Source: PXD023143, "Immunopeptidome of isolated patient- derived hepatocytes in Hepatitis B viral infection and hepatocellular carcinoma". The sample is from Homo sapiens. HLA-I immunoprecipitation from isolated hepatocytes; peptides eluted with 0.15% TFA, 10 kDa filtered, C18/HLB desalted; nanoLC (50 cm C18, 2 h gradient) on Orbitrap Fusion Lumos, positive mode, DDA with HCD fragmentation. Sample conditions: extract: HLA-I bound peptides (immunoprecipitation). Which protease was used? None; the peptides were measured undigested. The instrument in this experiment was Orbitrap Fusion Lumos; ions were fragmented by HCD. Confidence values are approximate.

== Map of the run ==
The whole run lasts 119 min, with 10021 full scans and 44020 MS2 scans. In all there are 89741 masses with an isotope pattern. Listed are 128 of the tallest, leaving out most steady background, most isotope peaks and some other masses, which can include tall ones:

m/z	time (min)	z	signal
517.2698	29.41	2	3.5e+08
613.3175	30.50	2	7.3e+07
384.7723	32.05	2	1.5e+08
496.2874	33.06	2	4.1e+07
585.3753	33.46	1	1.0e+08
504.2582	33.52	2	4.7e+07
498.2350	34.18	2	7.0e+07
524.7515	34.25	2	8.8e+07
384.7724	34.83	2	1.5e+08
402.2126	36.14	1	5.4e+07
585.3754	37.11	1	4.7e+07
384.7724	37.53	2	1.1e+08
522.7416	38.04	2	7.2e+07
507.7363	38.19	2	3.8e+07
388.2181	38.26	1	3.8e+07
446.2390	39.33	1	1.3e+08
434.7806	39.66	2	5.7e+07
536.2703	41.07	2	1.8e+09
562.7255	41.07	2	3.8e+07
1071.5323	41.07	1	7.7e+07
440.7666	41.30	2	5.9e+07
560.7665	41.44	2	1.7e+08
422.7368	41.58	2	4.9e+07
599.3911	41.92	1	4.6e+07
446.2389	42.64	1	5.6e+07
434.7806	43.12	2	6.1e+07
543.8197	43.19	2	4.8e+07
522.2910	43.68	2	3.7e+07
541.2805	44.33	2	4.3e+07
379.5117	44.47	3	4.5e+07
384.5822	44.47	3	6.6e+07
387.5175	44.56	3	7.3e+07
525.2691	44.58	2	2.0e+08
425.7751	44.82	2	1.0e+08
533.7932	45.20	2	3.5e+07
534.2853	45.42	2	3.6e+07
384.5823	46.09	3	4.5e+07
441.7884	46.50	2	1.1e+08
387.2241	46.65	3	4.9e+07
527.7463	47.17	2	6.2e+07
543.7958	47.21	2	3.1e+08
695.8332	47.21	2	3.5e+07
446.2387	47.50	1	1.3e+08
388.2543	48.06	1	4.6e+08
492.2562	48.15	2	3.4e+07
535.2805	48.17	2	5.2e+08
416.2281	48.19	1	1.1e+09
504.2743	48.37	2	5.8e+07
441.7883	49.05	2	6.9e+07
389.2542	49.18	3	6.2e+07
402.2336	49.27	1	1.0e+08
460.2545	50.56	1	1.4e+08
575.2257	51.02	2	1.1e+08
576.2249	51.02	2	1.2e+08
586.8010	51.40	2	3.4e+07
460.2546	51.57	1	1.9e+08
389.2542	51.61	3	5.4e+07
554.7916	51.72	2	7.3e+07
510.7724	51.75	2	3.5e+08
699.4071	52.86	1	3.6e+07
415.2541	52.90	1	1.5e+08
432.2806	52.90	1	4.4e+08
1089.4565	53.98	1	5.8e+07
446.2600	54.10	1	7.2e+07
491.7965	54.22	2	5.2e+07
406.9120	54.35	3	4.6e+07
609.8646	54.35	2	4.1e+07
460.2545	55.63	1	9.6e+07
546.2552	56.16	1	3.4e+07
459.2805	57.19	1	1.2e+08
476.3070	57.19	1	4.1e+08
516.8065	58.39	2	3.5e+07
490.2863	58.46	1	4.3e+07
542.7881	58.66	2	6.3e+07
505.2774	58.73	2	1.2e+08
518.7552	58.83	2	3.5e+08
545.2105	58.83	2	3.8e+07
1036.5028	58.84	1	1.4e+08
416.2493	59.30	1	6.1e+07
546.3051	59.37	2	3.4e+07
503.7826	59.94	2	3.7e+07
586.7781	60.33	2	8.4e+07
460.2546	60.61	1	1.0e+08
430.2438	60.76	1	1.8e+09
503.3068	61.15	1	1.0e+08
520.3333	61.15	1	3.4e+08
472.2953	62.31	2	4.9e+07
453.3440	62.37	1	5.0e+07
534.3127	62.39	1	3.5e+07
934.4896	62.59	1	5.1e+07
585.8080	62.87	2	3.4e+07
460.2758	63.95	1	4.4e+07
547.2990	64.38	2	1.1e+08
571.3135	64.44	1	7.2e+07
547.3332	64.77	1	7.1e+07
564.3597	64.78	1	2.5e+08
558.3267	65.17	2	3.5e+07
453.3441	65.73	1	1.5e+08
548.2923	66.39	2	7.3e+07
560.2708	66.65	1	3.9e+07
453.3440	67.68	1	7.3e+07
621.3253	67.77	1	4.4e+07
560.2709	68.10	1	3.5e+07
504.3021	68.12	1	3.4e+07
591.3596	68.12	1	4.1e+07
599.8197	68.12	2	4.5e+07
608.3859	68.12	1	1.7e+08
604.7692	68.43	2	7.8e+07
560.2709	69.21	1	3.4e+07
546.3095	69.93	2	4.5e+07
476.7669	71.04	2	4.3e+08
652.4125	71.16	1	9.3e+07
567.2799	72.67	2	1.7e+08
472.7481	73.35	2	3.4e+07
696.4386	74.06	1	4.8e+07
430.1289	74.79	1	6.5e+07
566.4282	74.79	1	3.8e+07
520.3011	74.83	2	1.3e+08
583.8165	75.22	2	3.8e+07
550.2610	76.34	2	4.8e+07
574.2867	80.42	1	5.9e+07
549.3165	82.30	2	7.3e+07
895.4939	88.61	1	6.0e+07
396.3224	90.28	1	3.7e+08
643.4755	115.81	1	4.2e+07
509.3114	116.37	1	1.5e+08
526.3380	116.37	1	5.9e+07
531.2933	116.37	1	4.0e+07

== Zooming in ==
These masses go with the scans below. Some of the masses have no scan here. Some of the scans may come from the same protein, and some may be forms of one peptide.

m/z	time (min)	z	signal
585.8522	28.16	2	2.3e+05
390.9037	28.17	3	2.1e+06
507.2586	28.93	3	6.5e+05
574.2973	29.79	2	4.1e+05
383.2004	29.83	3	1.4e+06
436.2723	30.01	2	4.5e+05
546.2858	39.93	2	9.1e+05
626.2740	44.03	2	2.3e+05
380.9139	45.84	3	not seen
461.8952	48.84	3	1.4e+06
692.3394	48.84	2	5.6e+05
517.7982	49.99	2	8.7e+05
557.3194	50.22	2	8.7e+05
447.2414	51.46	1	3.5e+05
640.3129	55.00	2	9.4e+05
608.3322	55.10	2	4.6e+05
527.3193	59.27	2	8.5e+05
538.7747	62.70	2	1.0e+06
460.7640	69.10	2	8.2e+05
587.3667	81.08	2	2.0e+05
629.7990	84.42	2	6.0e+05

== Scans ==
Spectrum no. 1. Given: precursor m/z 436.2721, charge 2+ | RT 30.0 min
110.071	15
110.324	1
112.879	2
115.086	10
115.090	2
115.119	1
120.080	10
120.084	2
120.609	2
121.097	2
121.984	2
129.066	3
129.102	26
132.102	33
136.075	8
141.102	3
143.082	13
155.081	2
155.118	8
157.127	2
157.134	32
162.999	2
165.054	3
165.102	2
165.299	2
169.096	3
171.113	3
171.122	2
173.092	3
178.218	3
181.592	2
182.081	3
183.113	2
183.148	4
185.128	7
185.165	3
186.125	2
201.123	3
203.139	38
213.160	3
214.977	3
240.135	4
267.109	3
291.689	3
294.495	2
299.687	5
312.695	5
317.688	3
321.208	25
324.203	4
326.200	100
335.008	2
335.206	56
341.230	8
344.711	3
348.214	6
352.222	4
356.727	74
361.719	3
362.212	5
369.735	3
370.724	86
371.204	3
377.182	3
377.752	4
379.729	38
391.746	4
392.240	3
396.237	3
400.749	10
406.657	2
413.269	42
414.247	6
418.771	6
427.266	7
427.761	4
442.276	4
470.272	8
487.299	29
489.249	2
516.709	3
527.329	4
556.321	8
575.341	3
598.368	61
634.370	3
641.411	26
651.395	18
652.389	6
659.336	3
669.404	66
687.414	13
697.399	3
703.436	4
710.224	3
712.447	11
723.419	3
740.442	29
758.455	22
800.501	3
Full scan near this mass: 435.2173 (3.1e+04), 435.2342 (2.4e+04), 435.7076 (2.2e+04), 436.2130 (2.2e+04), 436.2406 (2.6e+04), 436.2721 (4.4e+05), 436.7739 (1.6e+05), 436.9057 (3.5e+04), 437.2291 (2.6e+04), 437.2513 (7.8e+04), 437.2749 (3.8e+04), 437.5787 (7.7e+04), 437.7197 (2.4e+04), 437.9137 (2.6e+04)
Sequence: ALREKAAL (almost certain, 99%)
Peaks accounted for:
132.102 y1
203.139 y2
687.414 y6
800.501 y7
400.749 y7^2
185.128 b2
341.230 b3
470.272 b4
598.368 b5
299.687 b5^2
669.404 b6
335.206 b6^2
740.442 b7
370.724 b7^2
391.746 y7-18^2
392.240 y7-17^2
324.203 b3-17
651.395 b6-18
326.200 b6-18^2
723.419 b7-17
361.719 b7-18^2
362.212 b7-17^2
157.134 a2
442.276 a4
641.411 a6
712.447 a7
427.266 precursor-18^2
427.761 precursor-17^2
115.086 int. AA-28
143.082 int. AA
396.237 int. REK-18
414.247 int. REK
527.329 int. LREK

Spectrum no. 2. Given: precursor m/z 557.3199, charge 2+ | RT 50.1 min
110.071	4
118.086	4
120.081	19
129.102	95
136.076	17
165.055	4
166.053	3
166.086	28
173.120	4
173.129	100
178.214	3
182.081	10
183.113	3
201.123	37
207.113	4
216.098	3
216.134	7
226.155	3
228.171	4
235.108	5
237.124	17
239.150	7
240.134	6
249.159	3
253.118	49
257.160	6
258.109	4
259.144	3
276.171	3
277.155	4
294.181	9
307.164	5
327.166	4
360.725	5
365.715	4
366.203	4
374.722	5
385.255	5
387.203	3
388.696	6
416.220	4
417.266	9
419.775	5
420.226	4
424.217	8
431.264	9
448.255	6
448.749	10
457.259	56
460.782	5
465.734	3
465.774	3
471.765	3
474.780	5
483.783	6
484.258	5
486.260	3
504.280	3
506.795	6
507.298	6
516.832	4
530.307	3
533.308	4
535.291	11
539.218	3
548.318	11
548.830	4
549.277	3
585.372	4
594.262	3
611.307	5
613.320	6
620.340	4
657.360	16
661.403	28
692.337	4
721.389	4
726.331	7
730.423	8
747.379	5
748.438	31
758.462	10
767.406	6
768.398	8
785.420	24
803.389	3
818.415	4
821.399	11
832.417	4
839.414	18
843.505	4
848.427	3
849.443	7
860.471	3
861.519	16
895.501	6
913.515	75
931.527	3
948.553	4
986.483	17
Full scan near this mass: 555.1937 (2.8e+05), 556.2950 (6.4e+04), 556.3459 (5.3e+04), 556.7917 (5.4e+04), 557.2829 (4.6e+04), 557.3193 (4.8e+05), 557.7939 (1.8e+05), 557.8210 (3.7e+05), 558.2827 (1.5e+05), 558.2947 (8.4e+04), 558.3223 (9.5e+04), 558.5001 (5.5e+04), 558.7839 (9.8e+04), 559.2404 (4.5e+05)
Sequence: TVKQKYLSF (almost certain, 99%)
Peaks accounted for:
166.086 y1
253.118 y2
366.203 y3
657.360 y5
785.420 y6
913.515 y7
457.259 y7^2
506.795 y8^2
201.123 b2
585.372 b5
748.438 b6
374.722 b6^2
861.519 b7
431.264 b7^2
948.553 b8
474.780 b8^2
235.108 y2-18
767.406 y6-18
768.398 y6-17
895.501 y7-18
448.255 y7-18^2
448.749 y7-17^2
183.113 b2-18
730.423 b6-18
365.715 b6-18^2
843.505 b7-18
931.527 b8-17
465.774 b8-18^2
173.129 a2
548.318 precursor-18^2
228.171 int. VK
249.159 int. YL-28
257.160 int. KQ
277.155 int. YL
385.255 int. KQK
420.226 int. QKY
533.308 int. QKYL
120.081 imm(F)
136.076 imm(Y)
507.298 y8^2 isotope

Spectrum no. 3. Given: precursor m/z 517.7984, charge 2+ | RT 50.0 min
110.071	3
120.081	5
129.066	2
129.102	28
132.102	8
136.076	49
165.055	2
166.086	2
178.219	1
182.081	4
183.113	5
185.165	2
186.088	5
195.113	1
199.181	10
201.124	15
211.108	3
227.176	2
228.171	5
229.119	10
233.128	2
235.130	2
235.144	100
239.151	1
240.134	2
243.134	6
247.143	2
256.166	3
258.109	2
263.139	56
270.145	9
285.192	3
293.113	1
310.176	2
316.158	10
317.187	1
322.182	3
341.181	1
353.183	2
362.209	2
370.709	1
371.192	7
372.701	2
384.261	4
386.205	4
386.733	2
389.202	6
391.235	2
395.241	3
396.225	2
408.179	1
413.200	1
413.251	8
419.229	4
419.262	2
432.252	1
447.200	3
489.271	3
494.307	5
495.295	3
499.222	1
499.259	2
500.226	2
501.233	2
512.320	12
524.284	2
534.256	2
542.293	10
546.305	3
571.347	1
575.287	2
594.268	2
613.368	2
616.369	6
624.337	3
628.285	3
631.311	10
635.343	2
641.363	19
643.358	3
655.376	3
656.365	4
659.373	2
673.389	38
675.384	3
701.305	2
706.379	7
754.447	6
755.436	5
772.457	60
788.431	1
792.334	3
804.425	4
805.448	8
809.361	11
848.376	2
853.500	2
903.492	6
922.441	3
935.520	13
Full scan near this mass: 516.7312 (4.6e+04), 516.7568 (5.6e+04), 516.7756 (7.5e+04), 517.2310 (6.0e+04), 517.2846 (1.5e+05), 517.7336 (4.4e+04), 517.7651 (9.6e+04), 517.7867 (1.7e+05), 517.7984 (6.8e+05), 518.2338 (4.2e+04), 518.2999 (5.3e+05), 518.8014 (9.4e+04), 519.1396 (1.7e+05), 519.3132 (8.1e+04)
Sequence: VYVGVKQEI (almost certain, 99%)
Peaks accounted for:
132.102 y1
389.202 y3
616.369 y5
673.389 y6
772.457 y7
386.733 y7^2
935.520 y8
263.139 b2
362.209 b3
419.229 b4
903.492 b8
243.134 y2-18
371.192 y3-18
655.376 y6-18
656.365 y6-17
754.447 y7-18
755.436 y7-17
235.144 a2
391.235 a4
228.171 int. VK
256.166 int. VGV
258.109 int. QE
285.192 int. GVK
384.261 int. VGVK
386.205 int. KQE
413.251 int. GVKQ
136.076 imm(Y)

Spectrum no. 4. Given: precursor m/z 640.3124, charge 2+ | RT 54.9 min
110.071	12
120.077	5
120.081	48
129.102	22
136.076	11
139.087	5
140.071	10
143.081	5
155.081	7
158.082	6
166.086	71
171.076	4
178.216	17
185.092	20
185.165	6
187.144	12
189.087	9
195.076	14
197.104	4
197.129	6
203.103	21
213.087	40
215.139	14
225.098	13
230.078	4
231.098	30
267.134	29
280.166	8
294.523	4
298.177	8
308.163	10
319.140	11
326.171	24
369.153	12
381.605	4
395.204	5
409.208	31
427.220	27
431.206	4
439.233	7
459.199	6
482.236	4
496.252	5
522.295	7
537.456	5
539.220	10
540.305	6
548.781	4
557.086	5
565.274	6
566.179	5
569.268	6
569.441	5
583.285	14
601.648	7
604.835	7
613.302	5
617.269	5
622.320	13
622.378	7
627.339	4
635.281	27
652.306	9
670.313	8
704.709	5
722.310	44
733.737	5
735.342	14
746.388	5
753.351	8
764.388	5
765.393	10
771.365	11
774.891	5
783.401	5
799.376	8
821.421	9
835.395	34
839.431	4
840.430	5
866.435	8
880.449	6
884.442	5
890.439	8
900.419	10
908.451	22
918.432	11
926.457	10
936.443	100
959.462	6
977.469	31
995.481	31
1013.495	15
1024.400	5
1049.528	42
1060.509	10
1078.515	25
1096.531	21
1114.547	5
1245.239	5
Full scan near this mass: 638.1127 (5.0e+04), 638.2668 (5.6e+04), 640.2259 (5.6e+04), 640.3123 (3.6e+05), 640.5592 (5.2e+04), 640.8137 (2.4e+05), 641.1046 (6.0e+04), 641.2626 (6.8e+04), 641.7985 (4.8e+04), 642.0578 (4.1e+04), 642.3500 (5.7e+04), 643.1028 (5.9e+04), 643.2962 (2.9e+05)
Sequence: ETITLSHGSSTF (almost certain, 99%)
Peaks accounted for:
166.086 y1
267.134 y2
635.281 y6
722.310 y7
835.395 y8
936.443 y9
1049.528 y10
231.098 b2
839.431 b8
926.457 b9
1013.495 b10
1114.547 b11
617.269 y6-18
918.432 y9-18
213.087 b2-18
326.171 b3-18
427.220 b4-18
540.305 b5-18
627.339 b6-18
764.388 b7-18
821.421 b8-18
908.451 b9-18
995.481 b10-18
1096.531 b11-18
203.103 a2
171.076 int. ST-18
187.144 int. TI-28
189.087 int. ST
197.104 int. SH-28
197.129 int. TI-18
215.139 int. TI
225.098 int. SH
369.153 int. SHGS
395.204 int. LSHG
439.233 int. TLSH
110.071 imm(H)
120.081 imm(F)

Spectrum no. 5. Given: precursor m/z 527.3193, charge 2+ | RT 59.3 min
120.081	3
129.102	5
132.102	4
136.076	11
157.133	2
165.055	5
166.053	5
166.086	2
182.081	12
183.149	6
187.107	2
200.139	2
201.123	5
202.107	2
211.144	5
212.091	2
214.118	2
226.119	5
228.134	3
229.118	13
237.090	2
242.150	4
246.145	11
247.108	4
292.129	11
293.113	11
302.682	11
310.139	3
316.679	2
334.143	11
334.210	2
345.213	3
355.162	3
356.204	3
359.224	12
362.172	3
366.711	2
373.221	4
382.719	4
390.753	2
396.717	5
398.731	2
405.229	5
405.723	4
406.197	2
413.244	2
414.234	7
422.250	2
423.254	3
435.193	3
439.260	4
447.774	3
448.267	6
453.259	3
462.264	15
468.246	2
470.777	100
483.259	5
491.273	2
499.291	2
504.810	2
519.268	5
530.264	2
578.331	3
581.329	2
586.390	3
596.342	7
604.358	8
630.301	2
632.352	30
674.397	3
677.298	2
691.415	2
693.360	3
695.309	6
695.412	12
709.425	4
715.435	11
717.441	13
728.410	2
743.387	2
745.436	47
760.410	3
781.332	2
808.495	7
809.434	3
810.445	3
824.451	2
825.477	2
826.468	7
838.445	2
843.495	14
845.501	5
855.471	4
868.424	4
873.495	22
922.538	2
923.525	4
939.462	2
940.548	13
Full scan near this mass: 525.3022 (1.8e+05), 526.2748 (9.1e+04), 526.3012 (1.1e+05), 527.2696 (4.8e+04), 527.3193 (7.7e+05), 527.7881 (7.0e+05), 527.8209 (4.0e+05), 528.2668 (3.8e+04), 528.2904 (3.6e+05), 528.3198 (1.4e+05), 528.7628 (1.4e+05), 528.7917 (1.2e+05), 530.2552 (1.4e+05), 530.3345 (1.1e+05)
Sequence: IPQEKIVNL (almost certain, 99%)
Peaks accounted for:
132.102 y1
246.145 y2
345.213 y3
586.390 y5
715.435 y6
843.495 y7
422.250 y7^2
940.548 y8
470.777 y8^2
211.144 b2
468.246 b4
596.342 b5
709.425 b6
808.495 b7
922.538 b8
228.134 y2-18
229.118 y2-17
825.477 y7-18
826.468 y7-17
413.244 y7-18^2
923.525 y8-17
462.264 y8-17^2
578.331 b5-18
691.415 b6-18
453.259 b8-17^2
183.149 a2
355.162 int. PQE
483.259 int. PQEK
499.291 int. QEKI
695.412 int. PQEKIV

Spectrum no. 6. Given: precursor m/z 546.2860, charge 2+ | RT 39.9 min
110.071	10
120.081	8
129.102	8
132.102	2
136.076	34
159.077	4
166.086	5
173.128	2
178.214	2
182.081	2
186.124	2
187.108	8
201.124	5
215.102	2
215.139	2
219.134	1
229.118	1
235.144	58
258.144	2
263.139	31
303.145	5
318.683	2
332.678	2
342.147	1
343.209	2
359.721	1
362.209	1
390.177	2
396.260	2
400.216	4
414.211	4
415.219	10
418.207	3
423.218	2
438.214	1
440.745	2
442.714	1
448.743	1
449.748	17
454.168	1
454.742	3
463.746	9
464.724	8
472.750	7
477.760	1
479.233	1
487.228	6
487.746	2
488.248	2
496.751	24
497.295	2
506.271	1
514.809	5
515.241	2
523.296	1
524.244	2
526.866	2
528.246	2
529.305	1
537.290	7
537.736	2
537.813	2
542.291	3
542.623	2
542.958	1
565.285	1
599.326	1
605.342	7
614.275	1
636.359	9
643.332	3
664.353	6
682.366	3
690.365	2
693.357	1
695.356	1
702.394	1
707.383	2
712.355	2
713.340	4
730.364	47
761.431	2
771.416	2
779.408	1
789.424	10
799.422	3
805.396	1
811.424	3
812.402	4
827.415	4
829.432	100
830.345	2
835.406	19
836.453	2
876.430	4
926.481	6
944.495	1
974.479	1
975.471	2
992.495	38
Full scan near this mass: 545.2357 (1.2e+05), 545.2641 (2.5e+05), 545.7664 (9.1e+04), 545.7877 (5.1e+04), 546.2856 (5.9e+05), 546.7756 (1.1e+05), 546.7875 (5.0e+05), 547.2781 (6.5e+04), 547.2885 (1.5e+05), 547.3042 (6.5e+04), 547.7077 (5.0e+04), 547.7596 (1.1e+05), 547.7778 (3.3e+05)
Sequence: VYVSRPSHF (almost certain, 99%)
Peaks accounted for:
166.086 y1
303.145 y2
390.177 y3
487.228 y4
643.332 y5
730.364 y6
829.432 y7
415.219 y7^2
992.495 y8
496.751 y8^2
263.139 b2
362.209 b3
605.342 b5
702.394 b6
789.424 b7
926.481 b8
463.746 b8^2
712.355 y6-18
713.340 y6-17
811.424 y7-18
812.402 y7-17
974.479 y8-18
975.471 y8-17
487.746 y8-18^2
771.416 b7-18
454.742 b8-18^2
235.144 a2
761.431 a7
187.108 int. VS
343.209 int. VSR
506.271 int. YVSR
110.071 imm(H)
120.081 imm(F)
136.076 imm(Y)

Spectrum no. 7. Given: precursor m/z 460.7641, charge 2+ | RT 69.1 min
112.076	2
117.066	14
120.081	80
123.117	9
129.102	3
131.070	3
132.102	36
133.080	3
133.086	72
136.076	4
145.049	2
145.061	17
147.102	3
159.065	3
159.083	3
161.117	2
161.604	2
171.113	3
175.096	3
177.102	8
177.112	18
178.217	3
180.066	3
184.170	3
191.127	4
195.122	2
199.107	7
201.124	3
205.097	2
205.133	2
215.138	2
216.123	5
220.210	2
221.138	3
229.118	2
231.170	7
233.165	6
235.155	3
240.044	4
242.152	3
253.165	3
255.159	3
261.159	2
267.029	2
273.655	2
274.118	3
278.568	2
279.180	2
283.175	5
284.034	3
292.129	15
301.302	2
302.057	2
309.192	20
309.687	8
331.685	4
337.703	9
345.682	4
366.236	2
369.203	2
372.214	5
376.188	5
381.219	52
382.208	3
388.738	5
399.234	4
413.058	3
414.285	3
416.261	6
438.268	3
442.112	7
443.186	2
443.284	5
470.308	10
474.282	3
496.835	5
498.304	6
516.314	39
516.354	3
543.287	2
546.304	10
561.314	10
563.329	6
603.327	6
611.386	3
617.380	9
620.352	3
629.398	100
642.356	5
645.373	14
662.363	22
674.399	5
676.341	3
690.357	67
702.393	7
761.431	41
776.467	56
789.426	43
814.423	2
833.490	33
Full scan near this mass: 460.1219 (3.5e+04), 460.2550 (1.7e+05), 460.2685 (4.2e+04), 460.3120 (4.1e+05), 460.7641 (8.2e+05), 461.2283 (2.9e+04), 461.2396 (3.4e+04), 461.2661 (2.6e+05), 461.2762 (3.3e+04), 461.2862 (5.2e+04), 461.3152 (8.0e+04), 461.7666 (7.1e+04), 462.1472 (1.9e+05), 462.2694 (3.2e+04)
Sequence: SGFLREVL (almost certain, 99%)
Peaks accounted for:
132.102 y1
231.170 y2
516.314 y4
629.398 y5
776.467 y6
388.738 y6^2
833.490 y7
145.061 b2
292.129 b3
561.314 b5
690.357 b6
345.682 b6^2
789.426 b7
498.304 y4-18
611.386 y5-18
274.118 b3-18
117.066 a2
662.363 a6
761.431 a7
177.102 int. GF-28
201.124 int. EV-28
205.097 int. GF
229.118 int. EV
233.165 int. FL-28
261.159 int. FL
399.234 int. LRE
474.282 int. GFLR
546.304 int. FLRE
120.081 imm(F)

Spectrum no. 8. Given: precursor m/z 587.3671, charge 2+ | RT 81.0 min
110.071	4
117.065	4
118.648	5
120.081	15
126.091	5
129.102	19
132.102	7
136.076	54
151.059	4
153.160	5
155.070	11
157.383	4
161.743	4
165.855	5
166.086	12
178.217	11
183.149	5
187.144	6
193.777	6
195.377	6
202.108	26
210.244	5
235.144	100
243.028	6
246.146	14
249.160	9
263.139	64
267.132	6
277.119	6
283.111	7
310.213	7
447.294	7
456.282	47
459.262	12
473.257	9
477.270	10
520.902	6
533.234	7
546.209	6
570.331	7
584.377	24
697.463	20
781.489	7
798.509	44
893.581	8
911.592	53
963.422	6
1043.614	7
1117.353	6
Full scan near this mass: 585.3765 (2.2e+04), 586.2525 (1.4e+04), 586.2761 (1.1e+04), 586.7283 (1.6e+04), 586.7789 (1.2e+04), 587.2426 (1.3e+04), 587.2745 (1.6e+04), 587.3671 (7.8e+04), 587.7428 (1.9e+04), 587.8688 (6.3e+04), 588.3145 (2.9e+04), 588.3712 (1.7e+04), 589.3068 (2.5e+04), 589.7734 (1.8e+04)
Sequence: VYLTIKPLNL (almost certain, 99%)
Peaks accounted for:
132.102 y1
246.146 y2
456.282 y4
584.377 y5
697.463 y6
798.509 y7
911.592 y8
263.139 b2
477.270 b4
781.489 y7-17
893.581 y8-18
447.294 y8-18^2
459.262 b4-18
235.144 a2
136.076 imm(Y)

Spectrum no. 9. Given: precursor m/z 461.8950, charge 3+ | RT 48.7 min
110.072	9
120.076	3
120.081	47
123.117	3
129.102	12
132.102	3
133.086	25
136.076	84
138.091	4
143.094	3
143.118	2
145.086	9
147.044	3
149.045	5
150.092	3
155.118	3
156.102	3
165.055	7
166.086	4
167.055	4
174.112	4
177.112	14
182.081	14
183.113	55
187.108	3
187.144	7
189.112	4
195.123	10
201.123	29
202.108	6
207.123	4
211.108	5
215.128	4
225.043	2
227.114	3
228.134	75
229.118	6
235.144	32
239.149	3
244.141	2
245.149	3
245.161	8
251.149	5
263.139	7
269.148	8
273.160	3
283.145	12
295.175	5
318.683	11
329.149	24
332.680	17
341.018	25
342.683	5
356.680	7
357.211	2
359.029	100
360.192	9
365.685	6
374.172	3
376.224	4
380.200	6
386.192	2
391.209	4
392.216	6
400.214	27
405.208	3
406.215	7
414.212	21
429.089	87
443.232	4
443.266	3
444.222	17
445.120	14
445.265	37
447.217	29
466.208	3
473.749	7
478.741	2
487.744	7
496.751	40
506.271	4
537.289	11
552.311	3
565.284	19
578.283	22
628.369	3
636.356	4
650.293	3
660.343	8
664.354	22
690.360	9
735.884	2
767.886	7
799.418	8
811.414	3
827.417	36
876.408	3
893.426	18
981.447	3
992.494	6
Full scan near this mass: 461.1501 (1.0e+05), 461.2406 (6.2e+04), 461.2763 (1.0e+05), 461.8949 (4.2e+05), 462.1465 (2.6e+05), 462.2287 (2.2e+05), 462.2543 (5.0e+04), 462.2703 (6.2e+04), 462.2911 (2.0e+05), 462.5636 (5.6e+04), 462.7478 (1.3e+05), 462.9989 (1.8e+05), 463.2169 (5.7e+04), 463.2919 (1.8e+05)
Sequence: EVYVSRPSHFY (almost certain, 99%)
Peaks accounted for:
182.081 y1
329.149 y2
466.208 y3
650.293 y5
893.426 y7
447.217 y7^2
992.494 y8
496.751 y8^2
229.118 b2
578.283 b5
876.408 y7-17
487.744 y8-18^2
211.108 b2-18
374.172 b3-18
201.123 a2
506.271 int. YVSR
110.072 imm(H)
120.081 imm(F)
136.076 imm(Y)

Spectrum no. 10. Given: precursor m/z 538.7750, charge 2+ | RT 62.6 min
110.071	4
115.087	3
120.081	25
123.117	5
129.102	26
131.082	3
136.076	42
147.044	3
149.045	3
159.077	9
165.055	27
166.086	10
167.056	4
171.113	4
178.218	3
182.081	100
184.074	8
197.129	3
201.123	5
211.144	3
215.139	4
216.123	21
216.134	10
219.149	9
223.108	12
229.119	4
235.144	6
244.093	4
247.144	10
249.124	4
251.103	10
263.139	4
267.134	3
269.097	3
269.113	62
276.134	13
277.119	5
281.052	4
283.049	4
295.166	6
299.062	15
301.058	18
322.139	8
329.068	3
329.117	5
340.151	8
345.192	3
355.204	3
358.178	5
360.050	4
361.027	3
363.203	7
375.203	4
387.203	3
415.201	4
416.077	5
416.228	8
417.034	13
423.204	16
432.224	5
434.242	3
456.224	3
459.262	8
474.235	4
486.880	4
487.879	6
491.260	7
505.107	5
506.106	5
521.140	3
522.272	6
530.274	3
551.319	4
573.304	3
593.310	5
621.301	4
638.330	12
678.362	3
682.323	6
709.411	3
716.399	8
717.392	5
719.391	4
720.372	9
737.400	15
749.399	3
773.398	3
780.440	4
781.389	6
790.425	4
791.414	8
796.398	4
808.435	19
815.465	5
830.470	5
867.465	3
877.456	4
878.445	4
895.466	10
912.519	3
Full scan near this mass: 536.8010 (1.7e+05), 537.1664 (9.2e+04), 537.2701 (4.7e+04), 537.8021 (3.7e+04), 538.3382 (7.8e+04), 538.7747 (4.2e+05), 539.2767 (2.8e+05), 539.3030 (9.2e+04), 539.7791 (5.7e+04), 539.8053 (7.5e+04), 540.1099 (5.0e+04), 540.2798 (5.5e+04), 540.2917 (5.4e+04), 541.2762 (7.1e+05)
Sequence: SKFQFVASY (highly likely, 95%)
Peaks accounted for:
182.081 y1
269.113 y2
340.151 y3
216.134 b2
363.203 b3
491.260 b4
638.330 b5
737.400 b6
808.435 b7
895.466 b8
251.103 y2-18
322.139 y3-18
345.192 b3-18
474.235 b4-17
621.301 b5-17
719.391 b6-18
720.372 b6-17
790.425 b7-18
791.414 b7-17
877.456 b8-18
878.445 b8-17
780.440 a7
131.082 int. AS-28
159.077 int. AS
171.113 int. VA
219.149 int. FV-28
247.144 int. FV
276.134 int. FQ
375.203 int. QFV
423.204 int. FQF
522.272 int. FQFV
120.081 imm(F)
136.076 imm(Y)

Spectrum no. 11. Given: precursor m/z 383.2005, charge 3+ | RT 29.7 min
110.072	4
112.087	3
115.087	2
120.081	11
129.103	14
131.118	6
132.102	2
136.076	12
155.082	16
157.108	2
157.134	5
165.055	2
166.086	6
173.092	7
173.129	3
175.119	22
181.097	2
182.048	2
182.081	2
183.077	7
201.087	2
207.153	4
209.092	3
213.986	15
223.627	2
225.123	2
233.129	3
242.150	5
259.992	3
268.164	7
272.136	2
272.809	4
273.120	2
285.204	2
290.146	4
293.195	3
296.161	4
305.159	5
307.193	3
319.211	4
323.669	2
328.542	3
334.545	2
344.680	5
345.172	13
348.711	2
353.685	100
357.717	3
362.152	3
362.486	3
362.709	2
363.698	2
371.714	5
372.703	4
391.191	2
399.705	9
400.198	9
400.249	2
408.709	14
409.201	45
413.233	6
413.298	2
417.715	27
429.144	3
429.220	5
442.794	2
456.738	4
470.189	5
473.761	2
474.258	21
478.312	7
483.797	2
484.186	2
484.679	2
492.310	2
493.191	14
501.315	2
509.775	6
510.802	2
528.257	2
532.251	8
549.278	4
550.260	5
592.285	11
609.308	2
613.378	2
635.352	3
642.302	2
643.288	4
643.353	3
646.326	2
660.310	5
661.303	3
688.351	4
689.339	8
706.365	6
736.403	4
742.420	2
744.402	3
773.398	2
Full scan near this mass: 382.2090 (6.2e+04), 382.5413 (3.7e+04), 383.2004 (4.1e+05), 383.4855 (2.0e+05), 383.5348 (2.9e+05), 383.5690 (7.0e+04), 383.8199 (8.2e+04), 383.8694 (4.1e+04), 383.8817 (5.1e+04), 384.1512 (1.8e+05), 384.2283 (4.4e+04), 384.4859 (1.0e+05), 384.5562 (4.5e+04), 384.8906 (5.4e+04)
Sequence: EAIQPYRDR (almost certain, 99%)
Peaks accounted for:
175.119 y1
290.146 y2
223.627 y3^2
609.308 y4
305.159 y4^2
706.365 y5
353.685 y5^2
417.715 y6^2
474.258 y7^2
509.775 y8^2
201.087 b2
157.108 y1-18
272.136 y2-18
273.120 y2-17
429.220 y3-17
592.285 y4-17
688.351 y5-18
689.339 y5-17
344.680 y5-18^2
345.172 y5-17^2
408.709 y6-18^2
409.201 y6-17^2
183.077 b2-18
296.161 b3-18
173.092 a2
242.150 int. IQ
532.251 int. PYRD
112.087 imm(R-17)
136.076 imm(Y)

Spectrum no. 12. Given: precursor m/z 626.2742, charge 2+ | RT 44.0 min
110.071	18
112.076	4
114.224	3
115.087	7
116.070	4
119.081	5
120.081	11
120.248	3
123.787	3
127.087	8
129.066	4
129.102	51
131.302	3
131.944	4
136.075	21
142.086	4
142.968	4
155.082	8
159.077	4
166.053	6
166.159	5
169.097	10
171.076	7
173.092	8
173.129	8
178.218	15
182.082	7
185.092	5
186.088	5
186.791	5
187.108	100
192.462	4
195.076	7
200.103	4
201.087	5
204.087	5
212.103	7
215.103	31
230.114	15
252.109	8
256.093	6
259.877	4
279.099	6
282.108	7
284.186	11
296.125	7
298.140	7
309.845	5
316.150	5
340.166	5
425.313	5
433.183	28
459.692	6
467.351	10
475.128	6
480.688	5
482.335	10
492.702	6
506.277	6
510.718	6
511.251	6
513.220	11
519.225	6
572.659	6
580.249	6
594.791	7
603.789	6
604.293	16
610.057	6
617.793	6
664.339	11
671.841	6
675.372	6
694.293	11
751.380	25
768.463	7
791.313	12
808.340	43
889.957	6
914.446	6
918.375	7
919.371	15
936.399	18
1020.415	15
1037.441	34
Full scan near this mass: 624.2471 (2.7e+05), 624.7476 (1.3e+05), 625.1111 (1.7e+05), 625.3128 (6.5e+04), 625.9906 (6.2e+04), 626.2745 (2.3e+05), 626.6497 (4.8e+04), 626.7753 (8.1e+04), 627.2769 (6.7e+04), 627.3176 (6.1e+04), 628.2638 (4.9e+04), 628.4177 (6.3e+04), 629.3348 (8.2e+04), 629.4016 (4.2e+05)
Sequence: DVTQNNFHNY (almost certain, 99%)
Peaks accounted for:
182.082 y1
296.125 y2
433.183 y3
580.249 y4
694.293 y5
808.340 y6
936.399 y7
1037.441 y8
519.225 y8^2
215.103 b2
316.150 b3
279.099 y2-17
791.313 y6-17
919.371 y7-17
1020.415 y8-17
510.718 y8-17^2
298.140 b3-18
187.108 a2
212.103 int. TQ-18
230.114 int. TQ
252.109 int. HN
513.220 int. NNFH
110.071 imm(H)
120.081 imm(F)
136.075 imm(Y)

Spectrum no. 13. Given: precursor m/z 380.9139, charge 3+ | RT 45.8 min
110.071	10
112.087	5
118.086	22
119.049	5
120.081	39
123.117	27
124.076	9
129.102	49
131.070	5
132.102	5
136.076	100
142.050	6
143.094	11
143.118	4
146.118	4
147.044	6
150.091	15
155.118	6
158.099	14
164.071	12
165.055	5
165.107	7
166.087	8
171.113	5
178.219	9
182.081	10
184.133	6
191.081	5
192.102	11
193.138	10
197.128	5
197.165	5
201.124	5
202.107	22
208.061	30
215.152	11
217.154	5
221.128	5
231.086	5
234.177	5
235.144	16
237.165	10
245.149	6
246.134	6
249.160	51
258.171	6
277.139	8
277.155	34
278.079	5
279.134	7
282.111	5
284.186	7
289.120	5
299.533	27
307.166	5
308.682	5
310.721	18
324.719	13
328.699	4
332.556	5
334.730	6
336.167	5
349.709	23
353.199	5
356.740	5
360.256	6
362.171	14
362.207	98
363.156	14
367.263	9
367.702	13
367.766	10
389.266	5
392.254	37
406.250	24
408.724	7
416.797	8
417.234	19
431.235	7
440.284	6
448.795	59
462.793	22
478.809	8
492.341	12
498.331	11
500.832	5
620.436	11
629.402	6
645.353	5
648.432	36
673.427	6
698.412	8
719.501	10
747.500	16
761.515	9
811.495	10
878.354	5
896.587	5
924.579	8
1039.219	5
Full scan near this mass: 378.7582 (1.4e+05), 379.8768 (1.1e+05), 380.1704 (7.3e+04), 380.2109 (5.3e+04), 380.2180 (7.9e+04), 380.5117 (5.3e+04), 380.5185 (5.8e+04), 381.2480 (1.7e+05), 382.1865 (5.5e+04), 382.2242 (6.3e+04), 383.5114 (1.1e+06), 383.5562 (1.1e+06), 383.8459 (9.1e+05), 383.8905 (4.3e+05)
Sequence: YLKHRLIVV (highly likely, 95%)
Peaks accounted for:
118.086 y1
217.154 y2
277.155 b2
698.412 b5
349.709 b5^2
811.495 b6
406.250 b6^2
924.579 b7
462.793 b7^2
249.160 a2
896.587 a7
110.071 imm(H)
112.087 imm(R-17)
136.076 imm(Y)

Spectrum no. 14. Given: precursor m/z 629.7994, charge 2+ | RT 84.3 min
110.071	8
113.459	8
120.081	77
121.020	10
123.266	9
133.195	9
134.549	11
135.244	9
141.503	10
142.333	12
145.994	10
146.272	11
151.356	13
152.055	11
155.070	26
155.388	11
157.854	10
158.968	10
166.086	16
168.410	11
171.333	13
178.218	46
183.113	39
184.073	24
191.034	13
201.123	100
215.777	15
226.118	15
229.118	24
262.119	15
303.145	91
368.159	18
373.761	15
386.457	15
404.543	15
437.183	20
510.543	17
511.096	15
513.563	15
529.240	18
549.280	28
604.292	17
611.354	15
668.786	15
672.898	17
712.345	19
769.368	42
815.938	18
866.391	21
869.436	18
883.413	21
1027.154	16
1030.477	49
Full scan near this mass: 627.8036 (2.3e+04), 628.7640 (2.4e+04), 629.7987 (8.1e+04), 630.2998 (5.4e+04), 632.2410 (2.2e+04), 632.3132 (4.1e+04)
Sequence: EVFNGYFVHF (almost certain, 99%)
Peaks accounted for:
166.086 y1
303.145 y2
549.280 y4
712.345 y5
769.368 y6
883.413 y7
1030.477 y8
229.118 b2
866.391 y7-17
529.240 b5-18
201.123 a2
262.119 int. FN
368.159 int. GYF
110.071 imm(H)
120.081 imm(F)

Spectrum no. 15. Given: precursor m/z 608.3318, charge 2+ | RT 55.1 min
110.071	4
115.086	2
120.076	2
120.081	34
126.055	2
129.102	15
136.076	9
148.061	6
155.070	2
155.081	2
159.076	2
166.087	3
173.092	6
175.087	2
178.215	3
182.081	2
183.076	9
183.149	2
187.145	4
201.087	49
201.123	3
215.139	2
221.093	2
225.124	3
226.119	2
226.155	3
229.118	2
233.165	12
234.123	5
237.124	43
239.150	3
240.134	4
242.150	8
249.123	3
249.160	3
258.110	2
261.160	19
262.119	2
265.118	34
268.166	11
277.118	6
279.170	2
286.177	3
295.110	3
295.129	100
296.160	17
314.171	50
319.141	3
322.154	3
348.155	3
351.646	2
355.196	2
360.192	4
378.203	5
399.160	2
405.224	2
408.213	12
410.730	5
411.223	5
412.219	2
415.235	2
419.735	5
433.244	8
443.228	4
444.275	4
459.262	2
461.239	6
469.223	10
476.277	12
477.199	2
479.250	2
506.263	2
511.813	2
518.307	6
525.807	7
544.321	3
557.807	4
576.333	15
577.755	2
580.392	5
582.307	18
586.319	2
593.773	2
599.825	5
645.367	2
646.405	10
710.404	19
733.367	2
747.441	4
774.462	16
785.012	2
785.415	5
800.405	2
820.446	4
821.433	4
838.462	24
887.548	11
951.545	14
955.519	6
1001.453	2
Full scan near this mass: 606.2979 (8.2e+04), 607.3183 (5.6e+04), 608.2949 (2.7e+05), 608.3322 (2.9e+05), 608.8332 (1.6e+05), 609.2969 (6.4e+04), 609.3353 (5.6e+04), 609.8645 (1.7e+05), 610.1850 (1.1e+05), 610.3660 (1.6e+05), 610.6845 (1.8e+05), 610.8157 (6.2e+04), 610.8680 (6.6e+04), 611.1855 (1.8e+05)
Sequence: TYIQKIFRM[+15.9949] (almost certain, 99%)
Peaks accounted for:
322.154 y2
469.223 y3
582.307 y4
710.404 y5
838.462 y6
419.735 y6^2
951.545 y7
476.277 y7^2
557.807 y8^2
265.118 b2
378.203 b3
506.263 b4
747.441 b6
525.807 b8^2
405.224 y3-64
518.307 y4-64
646.405 y5-64
774.462 y6-64
821.433 y6-17
411.223 y6-17^2
887.548 y7-64
444.275 y7-64^2
360.192 b3-18
237.124 a2
576.333 precursor-64^2
599.825 precursor-17^2
120.081 imm(F)
136.076 imm(Y)

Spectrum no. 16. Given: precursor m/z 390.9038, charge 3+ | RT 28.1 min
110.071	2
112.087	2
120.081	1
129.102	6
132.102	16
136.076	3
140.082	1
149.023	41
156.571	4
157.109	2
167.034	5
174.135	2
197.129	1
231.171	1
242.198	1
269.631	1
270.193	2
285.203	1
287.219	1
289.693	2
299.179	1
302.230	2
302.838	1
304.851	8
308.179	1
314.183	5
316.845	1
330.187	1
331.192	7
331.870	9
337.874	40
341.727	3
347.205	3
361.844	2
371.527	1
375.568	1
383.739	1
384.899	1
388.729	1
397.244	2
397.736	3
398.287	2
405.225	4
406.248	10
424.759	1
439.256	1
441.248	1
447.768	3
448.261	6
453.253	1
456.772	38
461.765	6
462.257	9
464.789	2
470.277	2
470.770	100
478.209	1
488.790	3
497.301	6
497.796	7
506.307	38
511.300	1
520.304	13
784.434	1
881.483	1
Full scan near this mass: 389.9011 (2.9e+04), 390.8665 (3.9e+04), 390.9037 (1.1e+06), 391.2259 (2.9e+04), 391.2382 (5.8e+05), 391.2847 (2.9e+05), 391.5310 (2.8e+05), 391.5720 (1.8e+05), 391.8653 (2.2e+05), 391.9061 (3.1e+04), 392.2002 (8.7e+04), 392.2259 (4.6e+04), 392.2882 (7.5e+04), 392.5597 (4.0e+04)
Sequence: RLKQREEVL (almost certain, 99%)
Peaks accounted for:
132.102 y1
231.171 y2
270.193 b2
398.287 b3
341.727 b5^2
406.248 b6^2
470.770 b7^2
520.304 b8^2
397.244 b6-18^2
397.736 b6-17^2
461.765 b7-18^2
462.257 b7-17^2
511.300 b8-18^2
242.198 a2
384.899 precursor-18^3
112.087 imm(R-17)

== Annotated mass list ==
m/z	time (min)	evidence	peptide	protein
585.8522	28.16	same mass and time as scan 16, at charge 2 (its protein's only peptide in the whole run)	RLKQREEVL	GIMAP7 (rests on one peptide)
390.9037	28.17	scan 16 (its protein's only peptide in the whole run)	RLKQREEVL	GIMAP7 (rests on one peptide)
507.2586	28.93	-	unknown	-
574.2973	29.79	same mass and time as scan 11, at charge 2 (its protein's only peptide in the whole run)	EAIQPYRDR	TRIM15 (rests on one peptide)
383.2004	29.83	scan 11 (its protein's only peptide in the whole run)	EAIQPYRDR	TRIM15 (rests on one peptide)
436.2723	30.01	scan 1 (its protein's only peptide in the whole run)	ALREKAAL	GIGYF1 (rests on one peptide)
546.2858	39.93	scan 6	VYVSRPSHF	STAT2
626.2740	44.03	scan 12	DVTQNNFHNY	ITIH2
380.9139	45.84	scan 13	YLKHRLIVV	STAT2
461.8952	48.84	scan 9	EVYVSRPSHFY	STAT2
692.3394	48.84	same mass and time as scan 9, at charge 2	EVYVSRPSHFY	STAT2
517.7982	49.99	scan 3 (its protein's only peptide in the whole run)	VYVGVKQEI	NCF4 (rests on one peptide)
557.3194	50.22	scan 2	TVKQKYLSF	PAK2
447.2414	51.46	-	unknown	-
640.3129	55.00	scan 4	ETITLSHGSSTF	ITIH2
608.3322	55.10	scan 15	TYIQKIFRM[+15.9949]	ACOX3
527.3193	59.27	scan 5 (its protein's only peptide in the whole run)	IPQEKIVNL	CYP1A2 (rests on one peptide)
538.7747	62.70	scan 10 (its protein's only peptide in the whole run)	SKFQFVASY	EHBP1 (rests on one peptide)
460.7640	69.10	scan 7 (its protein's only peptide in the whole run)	SGFLREVL	CYP2D6 (or a close relative) (rests on one peptide)
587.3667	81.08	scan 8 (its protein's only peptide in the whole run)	VYLTIKPLNL	EFCAB7 (rests on one peptide)
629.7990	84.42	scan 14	EVFNGYFVHF	ITIH2

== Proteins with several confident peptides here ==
- Scans 4, 12 and 14: 3 peptides of Inter-alpha-trypsin inhibitor heavy chain H2 (ITIH2, P19823). These scans cover residues 289-298, 512-521 and 778-789 of its 946 residues.
- Scans 6, 9 and 13: 3 peptides of Signal transducer and activator of transcription 2 (STAT2, P52630). These scans cover residues 690-698 and 831-841 of its 851 residues.